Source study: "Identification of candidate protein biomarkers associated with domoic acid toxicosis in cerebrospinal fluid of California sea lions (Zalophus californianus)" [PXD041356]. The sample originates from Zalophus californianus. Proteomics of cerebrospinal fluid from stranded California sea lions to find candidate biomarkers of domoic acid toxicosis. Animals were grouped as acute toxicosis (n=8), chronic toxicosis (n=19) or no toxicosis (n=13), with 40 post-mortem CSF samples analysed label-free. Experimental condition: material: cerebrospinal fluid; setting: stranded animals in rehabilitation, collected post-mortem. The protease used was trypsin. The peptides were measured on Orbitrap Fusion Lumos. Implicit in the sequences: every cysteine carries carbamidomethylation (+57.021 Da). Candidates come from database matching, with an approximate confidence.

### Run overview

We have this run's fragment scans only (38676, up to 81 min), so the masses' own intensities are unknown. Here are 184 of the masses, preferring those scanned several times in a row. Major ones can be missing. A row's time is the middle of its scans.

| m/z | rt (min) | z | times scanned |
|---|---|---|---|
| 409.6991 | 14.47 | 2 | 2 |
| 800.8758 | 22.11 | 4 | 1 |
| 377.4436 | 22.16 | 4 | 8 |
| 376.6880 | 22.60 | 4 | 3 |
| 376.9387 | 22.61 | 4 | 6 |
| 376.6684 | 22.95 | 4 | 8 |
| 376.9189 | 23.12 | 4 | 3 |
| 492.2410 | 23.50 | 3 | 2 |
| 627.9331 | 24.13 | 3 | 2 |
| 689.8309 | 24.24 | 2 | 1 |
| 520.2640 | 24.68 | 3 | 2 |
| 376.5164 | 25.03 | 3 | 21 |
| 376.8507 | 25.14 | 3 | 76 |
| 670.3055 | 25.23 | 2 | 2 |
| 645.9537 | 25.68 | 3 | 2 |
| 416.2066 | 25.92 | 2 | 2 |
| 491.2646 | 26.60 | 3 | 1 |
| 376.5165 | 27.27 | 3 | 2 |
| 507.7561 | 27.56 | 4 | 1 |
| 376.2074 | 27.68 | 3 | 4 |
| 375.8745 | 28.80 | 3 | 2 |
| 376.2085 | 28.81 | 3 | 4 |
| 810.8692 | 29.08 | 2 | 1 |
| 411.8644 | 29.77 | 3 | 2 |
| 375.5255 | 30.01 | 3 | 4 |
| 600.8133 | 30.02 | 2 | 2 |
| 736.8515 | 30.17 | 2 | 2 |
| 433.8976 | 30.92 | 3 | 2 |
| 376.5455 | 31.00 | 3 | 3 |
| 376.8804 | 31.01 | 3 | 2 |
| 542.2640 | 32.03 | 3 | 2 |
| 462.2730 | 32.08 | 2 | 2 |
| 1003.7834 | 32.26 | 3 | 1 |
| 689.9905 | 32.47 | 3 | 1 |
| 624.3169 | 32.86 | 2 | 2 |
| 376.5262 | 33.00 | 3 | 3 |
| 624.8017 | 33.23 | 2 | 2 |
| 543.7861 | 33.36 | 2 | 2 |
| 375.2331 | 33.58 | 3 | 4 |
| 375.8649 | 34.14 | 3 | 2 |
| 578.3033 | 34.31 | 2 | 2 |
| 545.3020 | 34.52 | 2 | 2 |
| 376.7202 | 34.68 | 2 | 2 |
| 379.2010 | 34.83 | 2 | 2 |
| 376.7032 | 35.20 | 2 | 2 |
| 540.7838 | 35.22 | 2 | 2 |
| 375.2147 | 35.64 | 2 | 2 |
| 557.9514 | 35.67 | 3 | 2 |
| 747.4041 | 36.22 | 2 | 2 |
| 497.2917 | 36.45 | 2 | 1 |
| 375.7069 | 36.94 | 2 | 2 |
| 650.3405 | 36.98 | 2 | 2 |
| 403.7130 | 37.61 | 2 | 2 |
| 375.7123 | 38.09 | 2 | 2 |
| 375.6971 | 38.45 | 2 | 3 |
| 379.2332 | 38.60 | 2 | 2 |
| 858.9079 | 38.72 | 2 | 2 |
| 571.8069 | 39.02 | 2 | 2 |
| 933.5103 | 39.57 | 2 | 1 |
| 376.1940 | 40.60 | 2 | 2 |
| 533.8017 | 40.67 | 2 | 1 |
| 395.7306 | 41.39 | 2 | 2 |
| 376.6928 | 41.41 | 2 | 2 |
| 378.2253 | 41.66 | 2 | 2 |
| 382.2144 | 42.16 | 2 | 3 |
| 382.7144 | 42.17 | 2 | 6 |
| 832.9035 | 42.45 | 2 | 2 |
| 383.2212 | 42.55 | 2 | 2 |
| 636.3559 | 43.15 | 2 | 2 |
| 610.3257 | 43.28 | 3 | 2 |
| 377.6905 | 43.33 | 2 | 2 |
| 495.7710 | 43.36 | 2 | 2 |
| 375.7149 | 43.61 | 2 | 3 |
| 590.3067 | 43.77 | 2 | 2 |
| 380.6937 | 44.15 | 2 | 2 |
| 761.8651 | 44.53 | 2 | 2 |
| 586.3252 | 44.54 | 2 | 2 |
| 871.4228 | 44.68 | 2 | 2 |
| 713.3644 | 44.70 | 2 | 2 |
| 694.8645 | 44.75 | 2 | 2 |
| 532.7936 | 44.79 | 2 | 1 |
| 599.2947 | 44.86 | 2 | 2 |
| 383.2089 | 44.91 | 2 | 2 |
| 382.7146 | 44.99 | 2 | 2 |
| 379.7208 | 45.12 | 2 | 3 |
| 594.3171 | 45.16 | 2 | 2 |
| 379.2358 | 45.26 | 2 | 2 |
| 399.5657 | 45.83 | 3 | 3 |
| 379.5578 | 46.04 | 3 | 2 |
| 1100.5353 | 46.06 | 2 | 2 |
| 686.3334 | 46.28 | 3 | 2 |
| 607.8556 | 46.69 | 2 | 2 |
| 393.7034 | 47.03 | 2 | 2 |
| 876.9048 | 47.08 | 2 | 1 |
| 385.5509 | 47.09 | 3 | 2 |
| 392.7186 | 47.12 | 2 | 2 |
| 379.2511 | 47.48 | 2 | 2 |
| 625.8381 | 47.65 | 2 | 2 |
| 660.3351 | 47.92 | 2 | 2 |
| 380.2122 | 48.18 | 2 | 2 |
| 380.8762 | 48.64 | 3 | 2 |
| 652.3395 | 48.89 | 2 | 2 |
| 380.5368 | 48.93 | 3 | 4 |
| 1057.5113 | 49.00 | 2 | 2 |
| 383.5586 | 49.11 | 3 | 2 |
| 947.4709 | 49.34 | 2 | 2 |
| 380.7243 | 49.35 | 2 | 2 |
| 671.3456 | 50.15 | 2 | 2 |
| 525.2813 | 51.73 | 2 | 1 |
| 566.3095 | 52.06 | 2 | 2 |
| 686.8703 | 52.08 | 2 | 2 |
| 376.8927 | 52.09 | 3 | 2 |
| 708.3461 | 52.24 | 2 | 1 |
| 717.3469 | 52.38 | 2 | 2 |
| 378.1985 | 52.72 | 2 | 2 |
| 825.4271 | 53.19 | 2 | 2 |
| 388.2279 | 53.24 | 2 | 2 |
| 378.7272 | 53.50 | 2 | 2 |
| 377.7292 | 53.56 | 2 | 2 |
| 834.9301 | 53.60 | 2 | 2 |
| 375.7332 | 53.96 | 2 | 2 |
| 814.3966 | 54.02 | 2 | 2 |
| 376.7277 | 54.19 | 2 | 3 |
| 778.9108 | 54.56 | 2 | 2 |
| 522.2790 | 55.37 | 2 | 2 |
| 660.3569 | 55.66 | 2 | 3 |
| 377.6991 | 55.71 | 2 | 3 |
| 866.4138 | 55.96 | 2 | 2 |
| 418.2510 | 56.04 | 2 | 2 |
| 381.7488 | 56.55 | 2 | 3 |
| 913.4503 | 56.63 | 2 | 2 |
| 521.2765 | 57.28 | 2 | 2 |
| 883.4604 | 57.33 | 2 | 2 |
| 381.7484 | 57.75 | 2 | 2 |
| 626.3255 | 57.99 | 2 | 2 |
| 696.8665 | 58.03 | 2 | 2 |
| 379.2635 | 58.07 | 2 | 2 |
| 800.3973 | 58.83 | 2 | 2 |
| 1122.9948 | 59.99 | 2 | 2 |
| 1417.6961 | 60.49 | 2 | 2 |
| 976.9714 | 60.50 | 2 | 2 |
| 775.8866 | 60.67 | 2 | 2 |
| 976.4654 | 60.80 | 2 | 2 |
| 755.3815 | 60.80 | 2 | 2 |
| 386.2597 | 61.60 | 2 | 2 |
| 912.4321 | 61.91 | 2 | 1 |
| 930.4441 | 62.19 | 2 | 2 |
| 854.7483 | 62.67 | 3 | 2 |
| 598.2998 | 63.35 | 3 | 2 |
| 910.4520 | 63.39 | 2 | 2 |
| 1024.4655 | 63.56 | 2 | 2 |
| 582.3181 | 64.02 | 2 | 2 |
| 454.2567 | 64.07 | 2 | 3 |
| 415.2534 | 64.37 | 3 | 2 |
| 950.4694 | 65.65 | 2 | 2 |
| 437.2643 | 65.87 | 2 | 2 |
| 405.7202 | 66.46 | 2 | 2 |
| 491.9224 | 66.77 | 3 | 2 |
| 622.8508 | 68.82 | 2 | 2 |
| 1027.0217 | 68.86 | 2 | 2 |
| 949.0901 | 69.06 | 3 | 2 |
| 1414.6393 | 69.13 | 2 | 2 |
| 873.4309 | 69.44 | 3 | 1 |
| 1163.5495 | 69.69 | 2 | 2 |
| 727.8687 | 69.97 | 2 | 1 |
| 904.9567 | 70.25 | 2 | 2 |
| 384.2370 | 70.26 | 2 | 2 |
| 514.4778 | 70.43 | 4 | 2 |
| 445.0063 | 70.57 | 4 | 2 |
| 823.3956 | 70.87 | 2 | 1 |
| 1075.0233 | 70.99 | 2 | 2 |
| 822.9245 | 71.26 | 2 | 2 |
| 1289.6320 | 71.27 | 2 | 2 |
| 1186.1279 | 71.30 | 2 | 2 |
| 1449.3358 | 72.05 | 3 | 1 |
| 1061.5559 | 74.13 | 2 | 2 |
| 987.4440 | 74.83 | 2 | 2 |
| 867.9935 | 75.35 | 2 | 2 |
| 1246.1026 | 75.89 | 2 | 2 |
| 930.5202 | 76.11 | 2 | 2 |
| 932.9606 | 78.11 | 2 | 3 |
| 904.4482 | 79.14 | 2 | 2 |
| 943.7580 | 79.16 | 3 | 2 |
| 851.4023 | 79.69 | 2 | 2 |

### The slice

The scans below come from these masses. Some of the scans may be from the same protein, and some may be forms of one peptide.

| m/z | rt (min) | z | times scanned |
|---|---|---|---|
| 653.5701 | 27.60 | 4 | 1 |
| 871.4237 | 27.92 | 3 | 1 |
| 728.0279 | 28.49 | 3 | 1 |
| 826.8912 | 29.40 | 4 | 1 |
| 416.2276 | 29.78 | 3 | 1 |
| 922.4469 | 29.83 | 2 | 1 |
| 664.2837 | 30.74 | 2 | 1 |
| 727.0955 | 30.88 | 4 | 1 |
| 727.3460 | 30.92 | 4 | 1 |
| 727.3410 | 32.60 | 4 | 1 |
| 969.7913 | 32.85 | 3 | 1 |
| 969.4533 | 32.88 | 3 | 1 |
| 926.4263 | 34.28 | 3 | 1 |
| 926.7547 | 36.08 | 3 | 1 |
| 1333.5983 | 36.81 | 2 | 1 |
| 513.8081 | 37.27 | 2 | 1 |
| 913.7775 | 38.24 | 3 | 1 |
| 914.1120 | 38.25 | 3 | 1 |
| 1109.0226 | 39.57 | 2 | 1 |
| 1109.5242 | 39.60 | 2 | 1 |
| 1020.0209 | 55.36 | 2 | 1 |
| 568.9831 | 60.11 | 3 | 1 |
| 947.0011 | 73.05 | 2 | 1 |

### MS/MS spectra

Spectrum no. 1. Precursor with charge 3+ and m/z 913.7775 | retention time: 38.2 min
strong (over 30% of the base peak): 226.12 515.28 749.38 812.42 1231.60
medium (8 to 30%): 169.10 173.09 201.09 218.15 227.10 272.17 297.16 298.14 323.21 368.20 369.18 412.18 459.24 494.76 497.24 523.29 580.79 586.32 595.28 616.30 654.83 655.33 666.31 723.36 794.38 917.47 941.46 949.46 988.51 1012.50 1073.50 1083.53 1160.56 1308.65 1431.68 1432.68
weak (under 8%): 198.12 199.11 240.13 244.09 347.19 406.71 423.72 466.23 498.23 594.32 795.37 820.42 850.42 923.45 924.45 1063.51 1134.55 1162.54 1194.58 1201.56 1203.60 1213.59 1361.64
Identified fragments:
m/z 218.15: y2 +AK
m/z 347.19: y3 +E
m/z 515.28: y5 +PA
m/z 586.32: y6 +A
m/z 812.42: y8 +PE
m/z 406.71: y8^2
m/z 941.46: y9 +E
m/z 1012.50: y10 +A
m/z 1083.53: y11 +A
m/z 1308.65: y13 +PQ
m/z 654.83: y13^2
m/z 1073.50: y22^2
m/z 201.09: b2 +AE
m/z 298.14: b3 +P
m/z 523.29: b5 +PK
m/z 594.32: b6 +A
m/z 820.42: b8 +EP
m/z 949.46: b9 +E
m/z 1431.68: b15
m/z 923.45: y9-H2O
m/z 1194.58: y12-NH3
m/z 466.23: b9-H2O^2
m/z 173.09: a2
m/z 169.10: int. PA
m/z 198.12: int. PQ-CO
m/z 199.11: int. EP-CO
m/z 226.12: int. PQ
m/z 227.10: int. EP
m/z 240.13: int. PAA
m/z 244.09: int. AGD
m/z 297.16: int. APQ
m/z 323.21: int. PPK
m/z 368.20: int. APQA
m/z 369.18: int. EPAA
m/z 412.18: int. DAPQ
m/z 497.24: int. PQAAE
m/z 595.28: int. PEAPAE
m/z 655.33: y13^2 isotope
m/z 924.45: y9-H2O isotope
m/z 1432.68: b15 isotope
Proposed peptide: AEPPKAEPEPAAGDAPQAAEPEAPAEAK (0.99)
Protein: Brain acid soluble protein 1 (BASP1, A0A6J2E201)

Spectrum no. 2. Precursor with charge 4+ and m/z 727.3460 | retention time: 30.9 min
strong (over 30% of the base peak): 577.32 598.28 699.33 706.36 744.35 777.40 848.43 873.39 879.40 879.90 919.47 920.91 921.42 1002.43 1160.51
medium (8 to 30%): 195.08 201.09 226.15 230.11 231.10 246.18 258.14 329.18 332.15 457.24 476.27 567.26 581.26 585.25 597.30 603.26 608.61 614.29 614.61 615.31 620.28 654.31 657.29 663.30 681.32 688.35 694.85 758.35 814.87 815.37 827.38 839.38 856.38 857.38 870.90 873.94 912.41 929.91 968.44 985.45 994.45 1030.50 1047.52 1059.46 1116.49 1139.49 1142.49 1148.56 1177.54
Identified fragments:
m/z 246.18: y2 +VK
m/z 476.27: y4 +TE
m/z 577.32: y5 +T
m/z 706.36: y6 +E
m/z 777.40: y7 +A
m/z 848.43: y8 +A
m/z 919.47: y9 +A
m/z 329.18: b3 +KAE
m/z 457.24: b5 +GA
m/z 615.31: b7 +GT
m/z 744.35: b8 +E
m/z 873.39: b9 +E
m/z 1002.43: b10 +E
m/z 1059.46: b11 +G
m/z 1160.51: b12 +T
m/z 814.87: b16^2
m/z 879.40: b17^2 +E
m/z 929.91: b18^2 +T
m/z 620.28: b18^3
m/z 688.35: y6-H2O
m/z 1030.50: y10-NH3
m/z 597.30: b7-H2O
m/z 598.28: b7-NH3
m/z 1142.49: b12-H2O
m/z 920.91: b18-H2O^2
m/z 201.09: int. AE
m/z 226.15: int. PK
m/z 230.11: int. TQ
m/z 231.10: int. TE
m/z 258.14: int. KE
m/z 699.33: int. PKENET
m/z 815.37: b16^2 isotope
m/z 879.90: b17^2 isotope
m/z 921.42: b18-H2O^2 isotope
Proposed peptide: KAEGAGTEEEGTPKENETQAAAETTEVK selected as M+1 (0.98)
Protein: Brain acid soluble protein 1 (BASP1, A0A6J2E201)

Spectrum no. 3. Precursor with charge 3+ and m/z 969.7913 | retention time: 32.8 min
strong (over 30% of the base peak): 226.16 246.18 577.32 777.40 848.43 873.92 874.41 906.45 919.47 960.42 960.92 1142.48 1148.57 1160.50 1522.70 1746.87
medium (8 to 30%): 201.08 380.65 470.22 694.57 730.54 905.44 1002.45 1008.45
Identified fragments:
m/z 246.18: y2 +VK
m/z 577.32: y5 +TTE
m/z 777.40: y7 +AE
m/z 848.43: y8 +A
m/z 919.47: y9 +A
m/z 1148.57: y11 +TQ
m/z 873.92: y16^2
m/z 1160.50: b12
m/z 1142.48: b12-H2O
m/z 201.08: int. AE
m/z 226.16: int. PK
m/z 470.22: int. PKEN[+0.9840]
Proposed peptide: KAEGAGTEEEGTPKEN[+0.9840]ETQAAAETTEVK selected as M+1 (0.80); else KAEGAGTEEEGTPKENETQAAAETTEVK selected as M+2 (0.10)
Either deamidation, or the instrument picked a heavier isotope.
Protein: Brain acid soluble protein 1 (BASP1, A0A6J2E201)

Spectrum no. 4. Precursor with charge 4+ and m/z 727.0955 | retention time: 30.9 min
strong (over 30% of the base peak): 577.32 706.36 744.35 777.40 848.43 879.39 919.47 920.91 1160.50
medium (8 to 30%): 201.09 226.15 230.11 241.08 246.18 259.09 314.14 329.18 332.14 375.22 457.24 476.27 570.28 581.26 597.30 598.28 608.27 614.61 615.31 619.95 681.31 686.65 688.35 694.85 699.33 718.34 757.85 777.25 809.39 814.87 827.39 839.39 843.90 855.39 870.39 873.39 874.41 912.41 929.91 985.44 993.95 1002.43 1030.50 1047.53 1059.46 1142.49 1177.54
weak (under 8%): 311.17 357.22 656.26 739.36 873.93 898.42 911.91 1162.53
Identified fragments:
m/z 246.18: y2 +VK
m/z 375.22: y3 +E
m/z 476.27: y4 +T
m/z 577.32: y5 +T
m/z 706.36: y6 +E
m/z 777.40: y7 +A
m/z 848.43: y8 +A
m/z 919.47: y9 +A
m/z 1047.53: y10 +Q
m/z 329.18: b3 +KAE
m/z 457.24: b5 +GA
m/z 615.31: b7 +GT
m/z 744.35: b8 +E
m/z 873.39: b9 +E
m/z 1002.43: b10 +E
m/z 1059.46: b11 +G
m/z 1160.50: b12 +T
m/z 757.85: b15^2 +PKE
m/z 814.87: b16^2 +N
m/z 879.39: b17^2 +E
m/z 929.91: b18^2 +T
m/z 993.95: b19^2 +Q
m/z 686.65: b20^3 +A
m/z 357.22: y3-H2O
m/z 688.35: y6-H2O
m/z 1030.50: y10-NH3
m/z 311.17: b3-H2O
m/z 597.30: b7-H2O
m/z 598.28: b7-NH3
m/z 1142.49: b12-H2O
m/z 870.39: b17-H2O^2
m/z 920.91: b18-H2O^2
m/z 985.44: b19-NH3^2
m/z 201.09: int. AE
m/z 226.15: int. PK
m/z 230.11: int. TQ
m/z 241.08: int. EE-H2O
m/z 259.09: int. EE
m/z 314.14: int. ETT-H2O
m/z 332.14: int. ETT
m/z 699.33: int. PKENET
Proposed peptide: KAEGAGTEEEGTPKENETQAAAETTEVK (0.99)
Protein: Brain acid soluble protein 1 (BASP1, A0A6J2E201)

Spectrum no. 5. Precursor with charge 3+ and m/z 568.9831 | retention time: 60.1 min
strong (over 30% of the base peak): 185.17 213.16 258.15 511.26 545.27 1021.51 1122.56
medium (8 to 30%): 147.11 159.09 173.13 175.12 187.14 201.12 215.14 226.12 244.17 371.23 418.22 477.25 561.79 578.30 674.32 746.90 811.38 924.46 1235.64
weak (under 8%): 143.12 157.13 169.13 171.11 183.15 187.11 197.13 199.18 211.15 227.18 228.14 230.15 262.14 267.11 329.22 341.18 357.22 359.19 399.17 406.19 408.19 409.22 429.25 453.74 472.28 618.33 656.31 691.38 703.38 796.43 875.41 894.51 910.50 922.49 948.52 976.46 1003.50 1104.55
Identified fragments:
m/z 147.11: y1 +K
m/z 262.14: y2 +D
m/z 545.27: y4 +PW
m/z 674.32: y5 +E
m/z 811.38: y6 +H
m/z 406.19: y6^2
m/z 924.46: y7 +I
m/z 1021.51: y8 +P
m/z 511.26: y8^2
m/z 1122.56: y9 +T
m/z 561.79: y9^2
m/z 1235.64: y10 +I
m/z 618.33: y10^2
m/z 703.38: y12^2 +GI
m/z 746.90: y13^2 +S
m/z 796.43: y14^2 +V
m/z 213.16: b2 +IV
m/z 357.22: b4 +SG
m/z 656.31: y5-H2O
m/z 1003.50: y8-H2O
m/z 1104.55: y9-H2O
m/z 185.17: a2
m/z 329.22: a4
m/z 143.12: int. GI-CO
m/z 171.11: int. GI
m/z 183.15: int. PI-CO
m/z 187.11: int. VS
m/z 187.14: int. IT-CO
m/z 197.13: int. IT-H2O
m/z 199.18: int. II-CO
m/z 211.15: int. PI
m/z 215.14: int. IT
m/z 227.18: int. II
m/z 258.15: int. SGI
m/z 267.11: int. HE
m/z 371.23: int. SGII
m/z 399.17: int. PWD
m/z 477.25: int. PIHE
m/z 159.09: immonium W
Proposed peptide: IVSGIITPIHEPWDK (0.99)
Protein: Proteasome inhibitor PI31 subunit (PSMF1, A0A6J2FE58)

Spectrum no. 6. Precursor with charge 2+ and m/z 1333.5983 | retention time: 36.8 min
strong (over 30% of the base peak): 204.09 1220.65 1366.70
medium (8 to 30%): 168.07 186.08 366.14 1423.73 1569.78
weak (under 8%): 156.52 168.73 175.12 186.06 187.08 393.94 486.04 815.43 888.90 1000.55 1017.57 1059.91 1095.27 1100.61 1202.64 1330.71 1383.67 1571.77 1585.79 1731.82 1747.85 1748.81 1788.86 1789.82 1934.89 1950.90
Identified fragments: -
Proposed peptide: unassigned

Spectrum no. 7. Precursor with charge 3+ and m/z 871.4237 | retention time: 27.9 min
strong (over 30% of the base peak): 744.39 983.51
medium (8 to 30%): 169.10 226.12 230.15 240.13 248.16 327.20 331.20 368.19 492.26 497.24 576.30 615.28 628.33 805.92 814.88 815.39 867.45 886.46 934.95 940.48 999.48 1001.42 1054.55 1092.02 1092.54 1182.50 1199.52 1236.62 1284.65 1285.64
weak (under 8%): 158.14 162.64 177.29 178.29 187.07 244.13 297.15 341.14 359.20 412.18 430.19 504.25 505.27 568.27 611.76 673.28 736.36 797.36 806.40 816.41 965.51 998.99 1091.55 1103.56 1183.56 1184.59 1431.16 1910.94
Identified fragments:
m/z 248.16: y2 +TK
m/z 505.27: y4 +QE
m/z 576.30: y5 +A
m/z 744.39: y7 +PA
m/z 886.46: y9 +AA
m/z 983.51: y10 +P
m/z 492.26: y10^2
m/z 1054.55: y11 +A
m/z 1284.65: y13 +TE
m/z 805.92: y16^2 +PTK
m/z 998.99: y20^2
m/z 1091.55: y22^2 +GQ
m/z 187.07: b2 +AD
m/z 430.19: b4 +DK
m/z 615.28: b6 +GQ
m/z 1001.42: b10
m/z 1199.52: b12 +PT
m/z 814.88: b16^2
m/z 230.15: y2-H2O
m/z 359.20: y3-H2O
m/z 244.13: y4-H2O^2
m/z 965.51: y10-H2O
m/z 412.18: b4-H2O
m/z 1182.50: b12-NH3
m/z 169.10: int. AP
m/z 240.13: int. APA
m/z 327.20: int. PTK
m/z 331.20: int. TKT
m/z 368.19: int. PAAQ
m/z 497.24: int. PAAQE
m/z 628.33: int. PTKTEA
m/z 999.48: y20^2 isotope
Proposed peptide: ADDKGQEAGEPTKTEAPAAPAAQETK selected as M+1 (0.99)
Protein: Brain acid soluble protein 1 (BASP1, A0A6J2E201)

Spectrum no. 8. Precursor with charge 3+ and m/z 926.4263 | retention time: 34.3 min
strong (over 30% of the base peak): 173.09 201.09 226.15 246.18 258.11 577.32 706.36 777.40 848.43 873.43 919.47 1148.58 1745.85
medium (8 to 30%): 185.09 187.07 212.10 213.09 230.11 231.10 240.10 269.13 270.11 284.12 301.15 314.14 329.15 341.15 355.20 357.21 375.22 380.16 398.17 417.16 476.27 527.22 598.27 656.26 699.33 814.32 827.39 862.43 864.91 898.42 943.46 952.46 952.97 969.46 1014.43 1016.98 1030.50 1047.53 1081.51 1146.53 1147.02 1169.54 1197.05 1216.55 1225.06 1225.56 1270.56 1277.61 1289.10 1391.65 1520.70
Compared with scan 4, the neutral mass is about 128.10 Da lighter. The peaks in common include that scan's y3, y4, y5, y6, y7, y8, y9 and y10. Shifted by that mass: scan 4's b3 to 201.09 (b2 here), b5 to 329.15 (b4 here).
Identified fragments:
m/z 246.18: y2 +VK
m/z 375.22: y3 +E
m/z 476.27: y4 +T
m/z 577.32: y5 +T
m/z 706.36: y6 +E
m/z 777.40: y7 +A
m/z 848.43: y8 +A
m/z 919.47: y9 +A
m/z 1047.53: y10 +Q
m/z 1148.58: y11 +T
m/z 1277.61: y12 +E
m/z 1391.65: y13 +N
m/z 1520.70: y14 +E
m/z 1745.85: y16 +PK
m/z 873.43: y16^2
m/z 952.46: y18^2 +GT
m/z 1016.98: y19^2 +E
m/z 1081.51: y20^2 +E
m/z 1225.06: y23^2 +GTE
m/z 1289.10: y25^2 +GA
m/z 201.09: b2 +AE
m/z 258.11: b3 +G
m/z 329.15: b4 +A
m/z 357.21: y3-H2O
m/z 1030.50: y10-NH3
m/z 864.91: y16-NH3^2
m/z 943.46: y18-H2O^2
m/z 1216.55: y23-NH3^2
m/z 240.10: b3-H2O
m/z 173.09: a2
m/z 230.11: a3
m/z 301.15: a4
m/z 187.07: int. EG
m/z 213.09: int. TE-H2O
m/z 226.15: int. PK
m/z 231.10: int. TE
m/z 355.20: int. PKE
m/z 699.33: int. PKENET
m/z 1225.56: y23^2 isotope
Proposed peptide: AEGAGTEEEGTPKENETQAAAETTEVK (0.99)
Protein: Brain acid soluble protein 1 (BASP1, A0A6J2E201)

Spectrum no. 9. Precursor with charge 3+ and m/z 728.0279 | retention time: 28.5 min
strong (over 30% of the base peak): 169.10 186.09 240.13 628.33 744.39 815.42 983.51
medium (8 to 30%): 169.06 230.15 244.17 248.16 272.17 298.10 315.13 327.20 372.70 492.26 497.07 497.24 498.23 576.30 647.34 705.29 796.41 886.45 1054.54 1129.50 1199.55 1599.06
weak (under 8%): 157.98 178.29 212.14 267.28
Identified fragments:
m/z 248.16: y2 +TK
m/z 576.30: y5 +AQE
m/z 647.34: y6 +A
m/z 744.39: y7 +P
m/z 372.70: y7^2
m/z 815.42: y8 +A
m/z 886.45: y9 +A
m/z 983.51: y10 +P
m/z 492.26: y10^2
m/z 1054.54: y11 +A
m/z 186.09: b2 +GQ
m/z 315.13: b3 +E
m/z 1199.55: b12
m/z 230.15: y2-H2O
m/z 169.06: b2-NH3
m/z 298.10: b3-NH3
m/z 169.10: int. AP
m/z 240.13: int. APA
m/z 327.20: int. PTK
m/z 497.24: int. PAAQE
m/z 628.33: int. PTKTEA
Proposed peptide: GQEAGEPTKTEAPAAPAAQETK (0.90)
Protein: Brain acid soluble protein 1 (BASP1, A0A6J2E201)

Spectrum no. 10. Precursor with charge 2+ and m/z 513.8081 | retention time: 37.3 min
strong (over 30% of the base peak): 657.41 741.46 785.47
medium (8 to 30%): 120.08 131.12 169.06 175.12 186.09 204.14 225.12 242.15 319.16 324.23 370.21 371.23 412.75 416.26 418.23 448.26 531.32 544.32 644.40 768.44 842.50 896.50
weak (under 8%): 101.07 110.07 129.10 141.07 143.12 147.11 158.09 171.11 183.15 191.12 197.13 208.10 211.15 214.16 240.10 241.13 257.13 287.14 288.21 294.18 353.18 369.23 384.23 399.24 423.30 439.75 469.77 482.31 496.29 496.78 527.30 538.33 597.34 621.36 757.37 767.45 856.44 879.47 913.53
Identified fragments:
m/z 175.12: y1 +R
m/z 288.21: y2 +L
m/z 416.26: y3 +Q
m/z 544.32: y4 +Q
m/z 657.41: y5 +L
m/z 785.47: y6 +Q
m/z 913.53: y7 +Q
m/z 242.15: b2 +LQ
m/z 370.21: b3 +Q
m/z 158.09: y1-NH3
m/z 399.24: y3-NH3
m/z 527.30: y4-NH3
m/z 768.44: y6-NH3
m/z 896.50: y7-NH3
m/z 225.12: b2-NH3
m/z 353.18: b3-NH3
m/z 214.16: a2
m/z 257.13: int. QQ
m/z 101.07: immonium Q
Proposed peptide: LQQLQQLR (0.99)
Protein: U4/U6.U5 tri-snRNP-associated protein 1 (SART1, A0A6J2BVM1)
Probably co-isolated: ANTPILVDGK [z=2] - y1 147.11, b2 186.09, y2 204.14, b3 287.14, y3 319.16, y4 418.23, y5 531.32, y6 644.40, y7 741.46, y8 842.50

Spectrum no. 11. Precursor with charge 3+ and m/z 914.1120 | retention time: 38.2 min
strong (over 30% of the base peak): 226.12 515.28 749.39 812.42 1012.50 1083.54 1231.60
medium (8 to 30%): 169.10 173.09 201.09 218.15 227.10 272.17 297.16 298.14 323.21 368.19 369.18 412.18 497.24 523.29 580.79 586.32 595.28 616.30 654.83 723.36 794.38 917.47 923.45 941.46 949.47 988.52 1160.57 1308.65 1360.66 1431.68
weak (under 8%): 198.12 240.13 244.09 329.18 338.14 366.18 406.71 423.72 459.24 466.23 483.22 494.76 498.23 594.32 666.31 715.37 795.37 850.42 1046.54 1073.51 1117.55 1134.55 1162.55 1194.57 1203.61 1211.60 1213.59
Identified fragments:
m/z 218.15: y2 +AK
m/z 515.28: y5 +PAE
m/z 586.32: y6 +A
m/z 715.37: y7 +E
m/z 812.42: y8 +P
m/z 406.71: y8^2
m/z 941.46: y9 +E
m/z 1012.50: y10 +A
m/z 1083.54: y11 +A
m/z 1211.60: y12 +Q
m/z 1308.65: y13 +P
m/z 654.83: y13^2
m/z 1073.51: y22^2
m/z 201.09: b2 +AE
m/z 298.14: b3 +P
m/z 523.29: b5 +PK
m/z 949.47: b9
m/z 1117.55: b11 +PA
m/z 1431.68: b15
m/z 329.18: y3-H2O
m/z 923.45: y9-H2O
m/z 1194.57: y12-NH3
m/z 466.23: b9-H2O^2
m/z 173.09: a2
m/z 169.10: int. PA
m/z 198.12: int. PQ-CO
m/z 226.12: int. PQ
m/z 227.10: int. EP
m/z 240.13: int. PAA
m/z 244.09: int. AGD
m/z 297.16: int. APQ
m/z 323.21: int. PPK
m/z 368.19: int. APQA
m/z 369.18: int. EPAA
m/z 412.18: int. DAPQ
m/z 483.22: int. PAAGDA
m/z 497.24: int. PQAAE
m/z 595.28: int. PEAPAE
Proposed peptide: AEPPKAEPEPAAGDAPQAAEPEAPAEAK selected as M+1 (0.99)
Protein: Brain acid soluble protein 1 (BASP1, A0A6J2E201)

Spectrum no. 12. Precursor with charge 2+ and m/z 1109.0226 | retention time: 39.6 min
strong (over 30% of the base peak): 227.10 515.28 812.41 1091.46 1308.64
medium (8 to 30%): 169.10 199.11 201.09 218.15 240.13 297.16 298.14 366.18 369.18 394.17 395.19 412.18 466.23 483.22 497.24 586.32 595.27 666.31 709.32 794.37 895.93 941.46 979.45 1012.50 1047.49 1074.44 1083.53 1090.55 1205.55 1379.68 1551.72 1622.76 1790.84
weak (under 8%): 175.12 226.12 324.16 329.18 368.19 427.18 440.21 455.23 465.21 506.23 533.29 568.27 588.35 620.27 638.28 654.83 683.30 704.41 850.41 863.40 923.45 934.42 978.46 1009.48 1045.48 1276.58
Compared with scan 1, this peptide measures about 522.28 Da lighter. Shared peaks include that scan's y2, y5, y6, y8, y9, y10, y11 and y13. Moved by the same mass: scan 1's b9 to 427.18 (b4 here).
Identified fragments:
m/z 218.15: y2 +AK
m/z 515.28: y5 +PAE
m/z 586.32: y6 +A
m/z 812.41: y8 +PE
m/z 941.46: y9 +E
m/z 1012.50: y10 +A
m/z 1083.53: y11 +A
m/z 1308.64: y13 +PQ
m/z 1379.68: y14 +A
m/z 1551.72: y16 +GD
m/z 1622.76: y17 +A
m/z 1790.84: y19 +PA
m/z 895.93: y19^2
m/z 201.09: b2 +AE
m/z 298.14: b3 +P
m/z 427.18: b4 +E
m/z 595.27: b6 +PA
m/z 666.31: b7 +A
m/z 1205.55: b13
m/z 1276.58: b14 +A
m/z 329.18: y3-H2O
m/z 923.45: y9-H2O
m/z 169.10: int. PA
m/z 199.11: int. EP-CO
m/z 226.12: int. PQ
m/z 227.10: int. EP
m/z 240.13: int. PAA
m/z 297.16: int. APQ
m/z 368.19: int. APQA
m/z 369.18: int. EPAA
m/z 395.19: int. PEPA
m/z 412.18: int. DAPQ
m/z 466.23: int. PEPAA
m/z 483.22: int. PAAGDA
m/z 497.24: int. PQAAE
Proposed peptide: AEPEPAAGDAPQAAEPEAPAEAK (0.99)
Protein: Brain acid soluble protein 1 (BASP1, A0A6J2E201)

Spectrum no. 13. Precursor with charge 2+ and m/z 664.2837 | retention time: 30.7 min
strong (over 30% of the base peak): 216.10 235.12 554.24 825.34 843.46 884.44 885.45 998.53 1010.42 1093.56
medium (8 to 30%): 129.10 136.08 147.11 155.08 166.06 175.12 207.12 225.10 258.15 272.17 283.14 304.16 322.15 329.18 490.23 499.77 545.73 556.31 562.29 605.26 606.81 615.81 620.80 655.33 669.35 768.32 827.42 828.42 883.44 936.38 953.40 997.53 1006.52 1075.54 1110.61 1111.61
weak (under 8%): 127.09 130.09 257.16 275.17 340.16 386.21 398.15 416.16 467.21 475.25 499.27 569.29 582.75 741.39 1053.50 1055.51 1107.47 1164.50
Identified fragments:
m/z 175.12: y1 +R
m/z 304.16: y2 +E
m/z 490.23: y4 +GE
m/z 605.26: y5 +D
m/z 768.32: y6 +Y
m/z 825.34: y7 +G
m/z 953.40: y8 +Q
m/z 1010.42: y9 +G
m/z 1107.47: y10 +P
m/z 554.24: y10^2
m/z 1164.50: y11 +G
m/z 582.75: y11^2
m/z 545.73: y10-NH3^2
m/z 283.14: int. PGQ
m/z 340.16: int. GPGQ
m/z 136.08: immonium Y
Proposed peptide: YGPGQGYDGEER (0.99)
Protein: Protein lifeguard 3 (TMBIM1, A0A6J2CP58)
Probably co-isolated: PHSYPALSAEQK [z=2] - y1 147.11, b2 235.12, y2 275.17, b3 322.15, y5 562.29, y8 843.46, y9 1006.52, b10 1053.50, y10 1093.56

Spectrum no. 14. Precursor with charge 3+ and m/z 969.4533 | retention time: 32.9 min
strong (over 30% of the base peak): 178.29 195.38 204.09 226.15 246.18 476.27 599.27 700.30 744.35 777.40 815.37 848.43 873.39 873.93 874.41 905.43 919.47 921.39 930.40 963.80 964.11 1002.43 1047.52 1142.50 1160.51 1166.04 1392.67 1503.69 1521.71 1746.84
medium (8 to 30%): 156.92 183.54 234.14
Compared with scan 4, this peptide measures about 0.99 Da heavier. Shared peaks include scan 4's b10, b12, y2, y4, y7, y8, y9 and y10. Shifted by that mass, divided by the ion's charge: scan 4's b16^2 to 815.37, b18^2 to 930.40.
Identified fragments:
m/z 246.18: y2 +VK
m/z 476.27: y4 +TE
m/z 777.40: y7 +AET
m/z 848.43: y8 +A
m/z 919.47: y9 +A
m/z 1047.52: y10 +Q
m/z 1392.67: y13 +N[+0.9840]ET
m/z 1521.71: y14 +E
m/z 1746.84: y16 +PK
m/z 873.93: y16^2
m/z 744.35: b8
m/z 873.39: b9 +E
m/z 1002.43: b10 +E
m/z 1160.51: b12 +GT
m/z 815.37: b16^2
m/z 930.40: b18^2 +ET
m/z 1503.69: y14-H2O
m/z 1142.50: b12-H2O
m/z 921.39: b18-H2O^2
m/z 226.15: int. PK
m/z 599.27: int. PKEN[+0.9840]E
Proposed peptide: KAEGAGTEEEGTPKEN[+0.9840]ETQAAAETTEVK (0.85)
Protein: Brain acid soluble protein 1 (BASP1, A0A6J2E201)

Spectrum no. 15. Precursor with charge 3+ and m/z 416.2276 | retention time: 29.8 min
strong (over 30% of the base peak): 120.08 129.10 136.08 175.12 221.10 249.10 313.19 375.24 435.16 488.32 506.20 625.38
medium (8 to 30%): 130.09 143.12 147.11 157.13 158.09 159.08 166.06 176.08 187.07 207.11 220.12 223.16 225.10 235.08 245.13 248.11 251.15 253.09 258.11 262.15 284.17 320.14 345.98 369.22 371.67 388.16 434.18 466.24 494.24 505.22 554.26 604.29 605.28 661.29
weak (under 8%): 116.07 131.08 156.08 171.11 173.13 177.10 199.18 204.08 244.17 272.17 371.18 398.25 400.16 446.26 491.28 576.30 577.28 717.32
Identified fragments:
m/z 175.12: y1 +R
m/z 262.15: y2 +S
m/z 375.24: y3 +I
m/z 488.32: y4 +L
m/z 625.38: y5 +H
m/z 313.19: y5^2
m/z 398.25: y7^2 +AV
m/z 491.28: y9^2 +AD
m/z 158.09: y1-NH3
m/z 245.13: y2-NH3
m/z 248.11: b2-H2O
m/z 249.10: b2-NH3
m/z 320.14: b3-NH3
m/z 434.18: b4-H2O
m/z 435.16: b4-NH3
m/z 505.22: b5-H2O
m/z 506.20: b5-NH3
m/z 604.29: b6-H2O
m/z 371.18: b7-H2O^2
m/z 371.67: b7-NH3^2
m/z 143.12: int. AV-CO
m/z 159.08: int. AD-CO
m/z 171.11: int. AV
m/z 187.07: int. AD
m/z 223.16: int. HL-CO
m/z 251.15: int. HL
m/z 258.11: int. ADA
Proposed peptide: QHADAVHLISR (0.99)
Protein: Disintegrin and metalloproteinase domain-containing protein 23 isoform X1 (ADAM23, A0A6J2CT52)

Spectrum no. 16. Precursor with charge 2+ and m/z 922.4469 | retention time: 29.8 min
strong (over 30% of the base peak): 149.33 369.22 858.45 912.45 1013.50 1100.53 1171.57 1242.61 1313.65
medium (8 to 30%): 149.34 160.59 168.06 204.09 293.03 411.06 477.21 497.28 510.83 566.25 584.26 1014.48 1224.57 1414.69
Identified fragments:
m/z 369.22: y3 +PPR
m/z 497.28: y4 +Q
m/z 912.45: y9
m/z 1013.50: y10 +T
m/z 1100.53: y11 +S
m/z 1171.57: y12 +A
m/z 1242.61: y13 +A
m/z 1313.65: y14 +A
m/z 1414.69: y15 +T
m/z 584.26: b7-H2O
Proposed peptide: EAAGTTAAASTGGATEQPPR (0.90)
Protein: U4/U6.U5 tri-snRNP-associated protein 1 (SART1, A0A6J2BVM1)

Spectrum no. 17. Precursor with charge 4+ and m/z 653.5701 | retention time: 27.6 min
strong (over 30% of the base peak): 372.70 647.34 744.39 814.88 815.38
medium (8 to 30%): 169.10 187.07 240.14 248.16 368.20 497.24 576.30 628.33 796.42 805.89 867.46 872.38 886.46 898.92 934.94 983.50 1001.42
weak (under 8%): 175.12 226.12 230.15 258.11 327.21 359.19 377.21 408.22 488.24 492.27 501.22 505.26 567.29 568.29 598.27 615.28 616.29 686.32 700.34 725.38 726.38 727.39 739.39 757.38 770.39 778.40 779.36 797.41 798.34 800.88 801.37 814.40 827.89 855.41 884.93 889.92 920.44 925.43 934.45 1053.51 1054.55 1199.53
Against scan 9, this peptide measures about 429.19 Da heavier. Shared peaks include that scan's y2, y5, y6, y7, y7^2, y9, y10^2 and y11. Shifted by that mass: scan 9's b2 to 615.28 (b6 here).
Identified fragments:
m/z 248.16: y2 +TK
m/z 377.21: y3 +E
m/z 505.26: y4 +Q
m/z 576.30: y5 +A
m/z 647.34: y6 +A
m/z 744.39: y7 +P
m/z 372.70: y7^2
m/z 408.22: y8^2 +A
m/z 886.46: y9 +A
m/z 492.27: y10^2 +P
m/z 1054.55: y11 +A
m/z 187.07: b2 +AD
m/z 615.28: b6
m/z 872.38: b9 +EAG
m/z 1001.42: b10 +E
m/z 501.22: b10^2
m/z 1199.53: b12 +PT
m/z 779.36: b15^2 +KTE
m/z 814.88: b16^2 +A
m/z 898.92: b18^2 +PA
m/z 934.45: b19^2 +A
m/z 230.15: y2-H2O
m/z 359.19: y3-H2O
m/z 488.24: y4-NH3
m/z 726.38: y7-H2O
m/z 798.34: b8-NH3
m/z 889.92: b18-H2O^2
m/z 925.43: b19-H2O^2
m/z 169.10: int. AP
m/z 240.14: int. APA
m/z 258.11: int. QE
m/z 327.21: int. PTK
m/z 368.20: int. PAAQ
m/z 497.24: int. PAAQE
m/z 628.33: int. PTKTEA
m/z 815.38: b16^2 isotope
m/z 934.94: b19^2 isotope
Proposed peptide: ADDKGQEAGEPTKTEAPAAPAAQETK (0.99)
Protein: Brain acid soluble protein 1 (BASP1, A0A6J2E201)

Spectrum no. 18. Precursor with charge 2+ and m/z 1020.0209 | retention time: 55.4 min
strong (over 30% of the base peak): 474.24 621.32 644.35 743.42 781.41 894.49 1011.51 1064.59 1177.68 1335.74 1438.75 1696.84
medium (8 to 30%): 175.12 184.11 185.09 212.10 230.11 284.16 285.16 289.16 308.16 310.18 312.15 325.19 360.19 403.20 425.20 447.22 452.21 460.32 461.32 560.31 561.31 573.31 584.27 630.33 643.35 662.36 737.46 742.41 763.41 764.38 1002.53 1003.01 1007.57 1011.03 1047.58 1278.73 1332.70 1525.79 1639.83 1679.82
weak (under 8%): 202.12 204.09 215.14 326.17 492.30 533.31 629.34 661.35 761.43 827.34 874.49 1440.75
Identified fragments: -
Proposed peptide: not identified

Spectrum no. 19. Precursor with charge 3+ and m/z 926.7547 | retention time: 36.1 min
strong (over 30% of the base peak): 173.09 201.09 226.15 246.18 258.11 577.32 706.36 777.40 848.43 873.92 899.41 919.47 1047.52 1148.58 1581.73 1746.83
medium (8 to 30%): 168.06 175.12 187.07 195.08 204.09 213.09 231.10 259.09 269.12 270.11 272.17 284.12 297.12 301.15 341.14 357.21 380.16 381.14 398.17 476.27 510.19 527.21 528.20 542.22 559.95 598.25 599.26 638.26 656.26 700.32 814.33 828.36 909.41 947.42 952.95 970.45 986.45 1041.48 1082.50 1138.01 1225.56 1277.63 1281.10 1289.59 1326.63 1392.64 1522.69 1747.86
Relative to scan 8, the neutral mass is about 0.99 Da heavier. Shared peaks include that scan's y5, y6, y7, y8, y9, y10, y11 and y12. Moved by the same mass, divided by the ion's charge: that scan's y13 to 1392.64, y16 to 1746.83, y16^2 to 873.92, y18^2 to 952.95, y23^2 to 1225.56.
Identified fragments:
m/z 246.18: y2 +VK
m/z 476.27: y4 +TE
m/z 577.32: y5 +T
m/z 706.36: y6 +E
m/z 777.40: y7 +A
m/z 848.43: y8 +A
m/z 919.47: y9 +A
m/z 1047.52: y10 +Q
m/z 1148.58: y11 +T
m/z 1277.63: y12 +E
m/z 1392.64: y13 +N[+0.9840]
m/z 1746.83: y16 +PKE
m/z 873.92: y16^2
m/z 952.95: y18^2 +GT
m/z 1225.56: y23^2
m/z 1289.59: y25^2 +GA
m/z 201.09: b2 +AE
m/z 258.11: b3 +G
m/z 357.21: y3-H2O
m/z 1138.01: y21-NH3^2
m/z 598.25: b7-H2O
m/z 173.09: a2
m/z 187.07: int. EG
m/z 213.09: int. TE-H2O
m/z 226.15: int. PK
m/z 231.10: int. TE
m/z 259.09: int. EE
m/z 301.15: int. TQA
m/z 599.26: int. PKEN[+0.9840]E
m/z 700.32: int. PKEN[+0.9840]ET
Proposed peptide: AEGAGTEEEGTPKEN[+0.9840]ETQAAAETTEVK (0.98)
Protein: Brain acid soluble protein 1 (BASP1, A0A6J2E201)

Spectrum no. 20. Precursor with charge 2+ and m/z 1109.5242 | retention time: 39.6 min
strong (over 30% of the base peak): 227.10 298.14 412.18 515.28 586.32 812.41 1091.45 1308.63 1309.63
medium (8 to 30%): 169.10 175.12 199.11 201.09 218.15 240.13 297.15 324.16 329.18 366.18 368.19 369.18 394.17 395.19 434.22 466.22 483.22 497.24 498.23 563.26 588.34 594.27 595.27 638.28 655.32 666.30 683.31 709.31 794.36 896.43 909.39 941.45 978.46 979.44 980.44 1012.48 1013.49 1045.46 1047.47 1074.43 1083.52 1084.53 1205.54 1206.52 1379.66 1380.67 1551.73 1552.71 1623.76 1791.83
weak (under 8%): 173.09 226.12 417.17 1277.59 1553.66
Relative to scan 12, the neutral mass is about 1.00 Da heavier. The peaks in common include scan 12's b7, y2, y5, y6, y8, y9, y10 and y11. Shifted by that mass: that scan's y13 to 1309.63, y14 to 1380.67, y16 to 1552.71, y17 to 1623.76, y19 to 1791.83.
Identified fragments:
m/z 218.15: y2 +AK
m/z 515.28: y5 +PAE
m/z 586.32: y6 +A
m/z 812.41: y8 +PE
m/z 941.45: y9 +E
m/z 1012.48: y10 +A
m/z 1083.52: y11 +A
m/z 1309.63: y13 +PQ[+0.9840]
m/z 655.32: y13^2
m/z 1380.67: y14 +A
m/z 1552.71: y16 +GD
m/z 1623.76: y17 +A
m/z 1791.83: y19 +PA
m/z 896.43: y19^2
m/z 201.09: b2 +AE
m/z 298.14: b3 +P
m/z 595.27: b6 +EPA
m/z 666.30: b7 +A
m/z 909.39: b10 +GDA
m/z 1206.52: b13 +PQ[+0.9840]A
m/z 329.18: y3-H2O
m/z 173.09: a2
m/z 169.10: int. PA
m/z 199.11: int. EP-CO
m/z 227.10: int. EP
m/z 240.13: int. PAA
m/z 297.15: int. PAAG
m/z 369.18: int. EPAA
m/z 395.19: int. PEPA
m/z 412.18: int. PAAGD
m/z 466.22: int. PEPAA
m/z 483.22: int. PAAGDA
m/z 1013.49: y10 isotope
m/z 1084.53: y11 isotope
Proposed peptide: AEPEPAAGDAPQ[+0.9840]AAEPEAPAEAK (0.70); else AEPEPAAGDAPQAAEPEAPAEAK selected as M+1 (0.15)
Either deamidation, or the instrument picked a heavier isotope.
Protein: Brain acid soluble protein 1 (BASP1, A0A6J2E201)

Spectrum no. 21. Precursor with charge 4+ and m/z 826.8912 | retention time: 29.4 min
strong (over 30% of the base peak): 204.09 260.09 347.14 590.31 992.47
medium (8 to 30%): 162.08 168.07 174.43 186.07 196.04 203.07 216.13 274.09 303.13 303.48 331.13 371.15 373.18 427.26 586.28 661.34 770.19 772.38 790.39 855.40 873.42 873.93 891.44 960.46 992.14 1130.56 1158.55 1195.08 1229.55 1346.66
Identified fragments:
m/z 590.31: y6
m/z 661.34: y7 +A
m/z 790.39: y8 +E
m/z 891.44: y9 +T
m/z 1130.56: y12 +PAA
m/z 1346.66: y14 +ES
m/z 873.42: y18^2
m/z 1195.08: y25^2
m/z 992.14: y31^3
m/z 203.07: b2 +SD
m/z 260.09: b3 +G
m/z 331.13: b4 +A
m/z 772.38: y8-H2O
m/z 303.13: a4
m/z 216.13: int. SK
m/z 371.15: int. PASD
m/z 586.28: int. PASDSK
m/z 873.93: y18^2 isotope
m/z 992.47: y31^3 isotope
Proposed peptide: SDGAPASDSKPSSTEAAPSSKESPAATEAPSSTAK (0.90)
Protein: Brain acid soluble protein 1 (BASP1, A0A6J2E201)

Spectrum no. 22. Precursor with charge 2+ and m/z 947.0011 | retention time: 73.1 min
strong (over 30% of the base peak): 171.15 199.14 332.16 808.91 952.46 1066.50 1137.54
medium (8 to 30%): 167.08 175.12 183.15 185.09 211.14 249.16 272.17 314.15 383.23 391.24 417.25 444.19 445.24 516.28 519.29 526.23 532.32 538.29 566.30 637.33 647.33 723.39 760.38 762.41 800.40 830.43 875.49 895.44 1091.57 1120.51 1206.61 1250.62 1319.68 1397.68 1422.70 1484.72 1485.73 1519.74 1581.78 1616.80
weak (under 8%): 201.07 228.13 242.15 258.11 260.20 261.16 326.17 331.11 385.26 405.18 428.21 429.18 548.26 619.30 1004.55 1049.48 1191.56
Identified fragments:
m/z 260.20: y2 +IK
m/z 391.24: y3 +M
m/z 519.29: y4 +Q
m/z 723.39: y6 +GF
m/z 895.44: y8 +GD
m/z 952.46: y9 +G
m/z 1066.50: y10 +N
m/z 1137.54: y11 +A
m/z 1250.62: y12 +L
m/z 1397.68: y13 +F
m/z 1484.72: y14 +S
m/z 1581.78: y15 +P
m/z 199.14: b2 +VV
m/z 1049.48: y10-NH3
m/z 1120.51: y11-NH3
m/z 1485.73: b15-NH3
m/z 1616.80: b16-NH3
m/z 171.15: a2
m/z 314.15: int. PSF-H2O
m/z 332.16: int. PSF
m/z 445.24: int. LPSF
m/z 516.28: int. PSFLA
Proposed peptide: VVLPSFLANGGDGFQMIK (0.99)
Protein: 5'-nucleotidase (NT5E, A0A6J2DZ17)

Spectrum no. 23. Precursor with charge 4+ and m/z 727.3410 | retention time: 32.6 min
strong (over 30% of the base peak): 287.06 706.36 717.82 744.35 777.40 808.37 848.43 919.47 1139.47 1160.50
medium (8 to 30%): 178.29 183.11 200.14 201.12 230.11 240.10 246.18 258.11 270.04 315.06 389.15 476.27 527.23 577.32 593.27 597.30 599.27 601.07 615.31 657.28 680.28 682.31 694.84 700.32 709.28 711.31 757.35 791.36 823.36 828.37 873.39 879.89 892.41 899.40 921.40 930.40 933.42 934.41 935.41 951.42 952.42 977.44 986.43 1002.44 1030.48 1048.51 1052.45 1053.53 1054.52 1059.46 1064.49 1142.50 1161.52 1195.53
Same neutral mass as scan 14, in a different charge state and at about the same time. The peaks in common include scan 14's b10, b12, b18^2, y2, y4, y7, y8 and y9.
Identified fragments:
m/z 246.18: y2 +VK
m/z 476.27: y4 +TE
m/z 577.32: y5 +T
m/z 706.36: y6 +E
m/z 777.40: y7 +A
m/z 848.43: y8 +A
m/z 919.47: y9 +A
m/z 200.14: b2 +KA
m/z 615.31: b7
m/z 744.35: b8 +E
m/z 873.39: b9 +E
m/z 1002.44: b10 +E
m/z 1059.46: b11 +G
m/z 1160.50: b12 +T
m/z 879.89: b17^2
m/z 930.40: b18^2 +T
m/z 183.11: b2-NH3
m/z 597.30: b7-H2O
m/z 1142.50: b12-H2O
m/z 921.40: b18-H2O^2
m/z 230.11: int. TQ
m/z 240.10: int. AEG-H2O
m/z 258.11: int. AEG
m/z 599.27: int. PKEN[+0.9840]E
Proposed peptide: KAEGAGTEEEGTPKEN[+0.9840]ETQAAAETTEVK (0.85)
Protein: Brain acid soluble protein 1 (BASP1, A0A6J2E201)

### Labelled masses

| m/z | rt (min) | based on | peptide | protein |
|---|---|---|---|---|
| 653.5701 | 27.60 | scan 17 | ADDKGQEAGEPTKTEAPAAPAAQETK | BASP1 |
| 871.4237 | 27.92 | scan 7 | ADDKGQEAGEPTKTEAPAAPAAQETK selected as M+1 | BASP1 |
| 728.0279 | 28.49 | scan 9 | GQEAGEPTKTEAPAAPAAQETK | BASP1 |
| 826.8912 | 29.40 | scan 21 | SDGAPASDSKPSSTEAAPSSKESPAATEAPSSTAK | BASP1 |
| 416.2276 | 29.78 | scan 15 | QHADAVHLISR | ADAM23 |
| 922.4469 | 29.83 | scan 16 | EAAGTTAAASTGGATEQPPR | SART1 |
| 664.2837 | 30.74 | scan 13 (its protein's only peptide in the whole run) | YGPGQGYDGEER | TMBIM1 (rests on one peptide) |
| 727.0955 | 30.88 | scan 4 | KAEGAGTEEEGTPKENETQAAAETTEVK | BASP1 |
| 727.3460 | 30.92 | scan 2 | KAEGAGTEEEGTPKENETQAAAETTEVK selected as M+1 | BASP1 |
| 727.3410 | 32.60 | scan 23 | KAEGAGTEEEGTPKEN[+0.9840]ETQAAAETTEVK | BASP1 |
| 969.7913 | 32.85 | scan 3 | KAEGAGTEEEGTPKEN[+0.9840]ETQAAAETTEVK selected as M+1 (uncertain) | BASP1 |
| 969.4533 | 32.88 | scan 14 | KAEGAGTEEEGTPKEN[+0.9840]ETQAAAETTEVK | BASP1 |
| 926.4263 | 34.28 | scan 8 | AEGAGTEEEGTPKENETQAAAETTEVK | BASP1 |
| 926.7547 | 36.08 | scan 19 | AEGAGTEEEGTPKEN[+0.9840]ETQAAAETTEVK | BASP1 |
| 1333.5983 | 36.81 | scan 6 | unknown | - |
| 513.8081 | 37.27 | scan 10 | LQQLQQLR | SART1 |
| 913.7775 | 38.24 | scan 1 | AEPPKAEPEPAAGDAPQAAEPEAPAEAK | BASP1 |
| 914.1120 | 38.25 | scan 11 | AEPPKAEPEPAAGDAPQAAEPEAPAEAK selected as M+1 | BASP1 |
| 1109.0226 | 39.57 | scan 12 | AEPEPAAGDAPQAAEPEAPAEAK | BASP1 |
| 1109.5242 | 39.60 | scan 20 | AEPEPAAGDAPQ[+0.9840]AAEPEAPAEAK (uncertain) | BASP1 |
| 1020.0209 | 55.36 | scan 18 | unknown | - |
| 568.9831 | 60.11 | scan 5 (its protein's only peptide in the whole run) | IVSGIITPIHEPWDK | PSMF1 (rests on one peptide) |
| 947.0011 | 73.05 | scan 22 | VVLPSFLANGGDGFQMIK | NT5E |

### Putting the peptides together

- Scans 1, 2, 3, 4, 7, 8, 9, 11, 12, 14, 17, 19, 20, 21 and 23: 7 peptides of Brain acid soluble protein 1 (BASP1, A0A6J2E201). These scans cover residues 25-52 and 104-192 of its 219 residues.
- Scans 10 and 16: 2 peptides of U4/U6.U5 tri-snRNP-associated protein 1 (SART1, A0A6J2BVM1). These scans cover residues 12-31 and 518-525 of its 806 residues.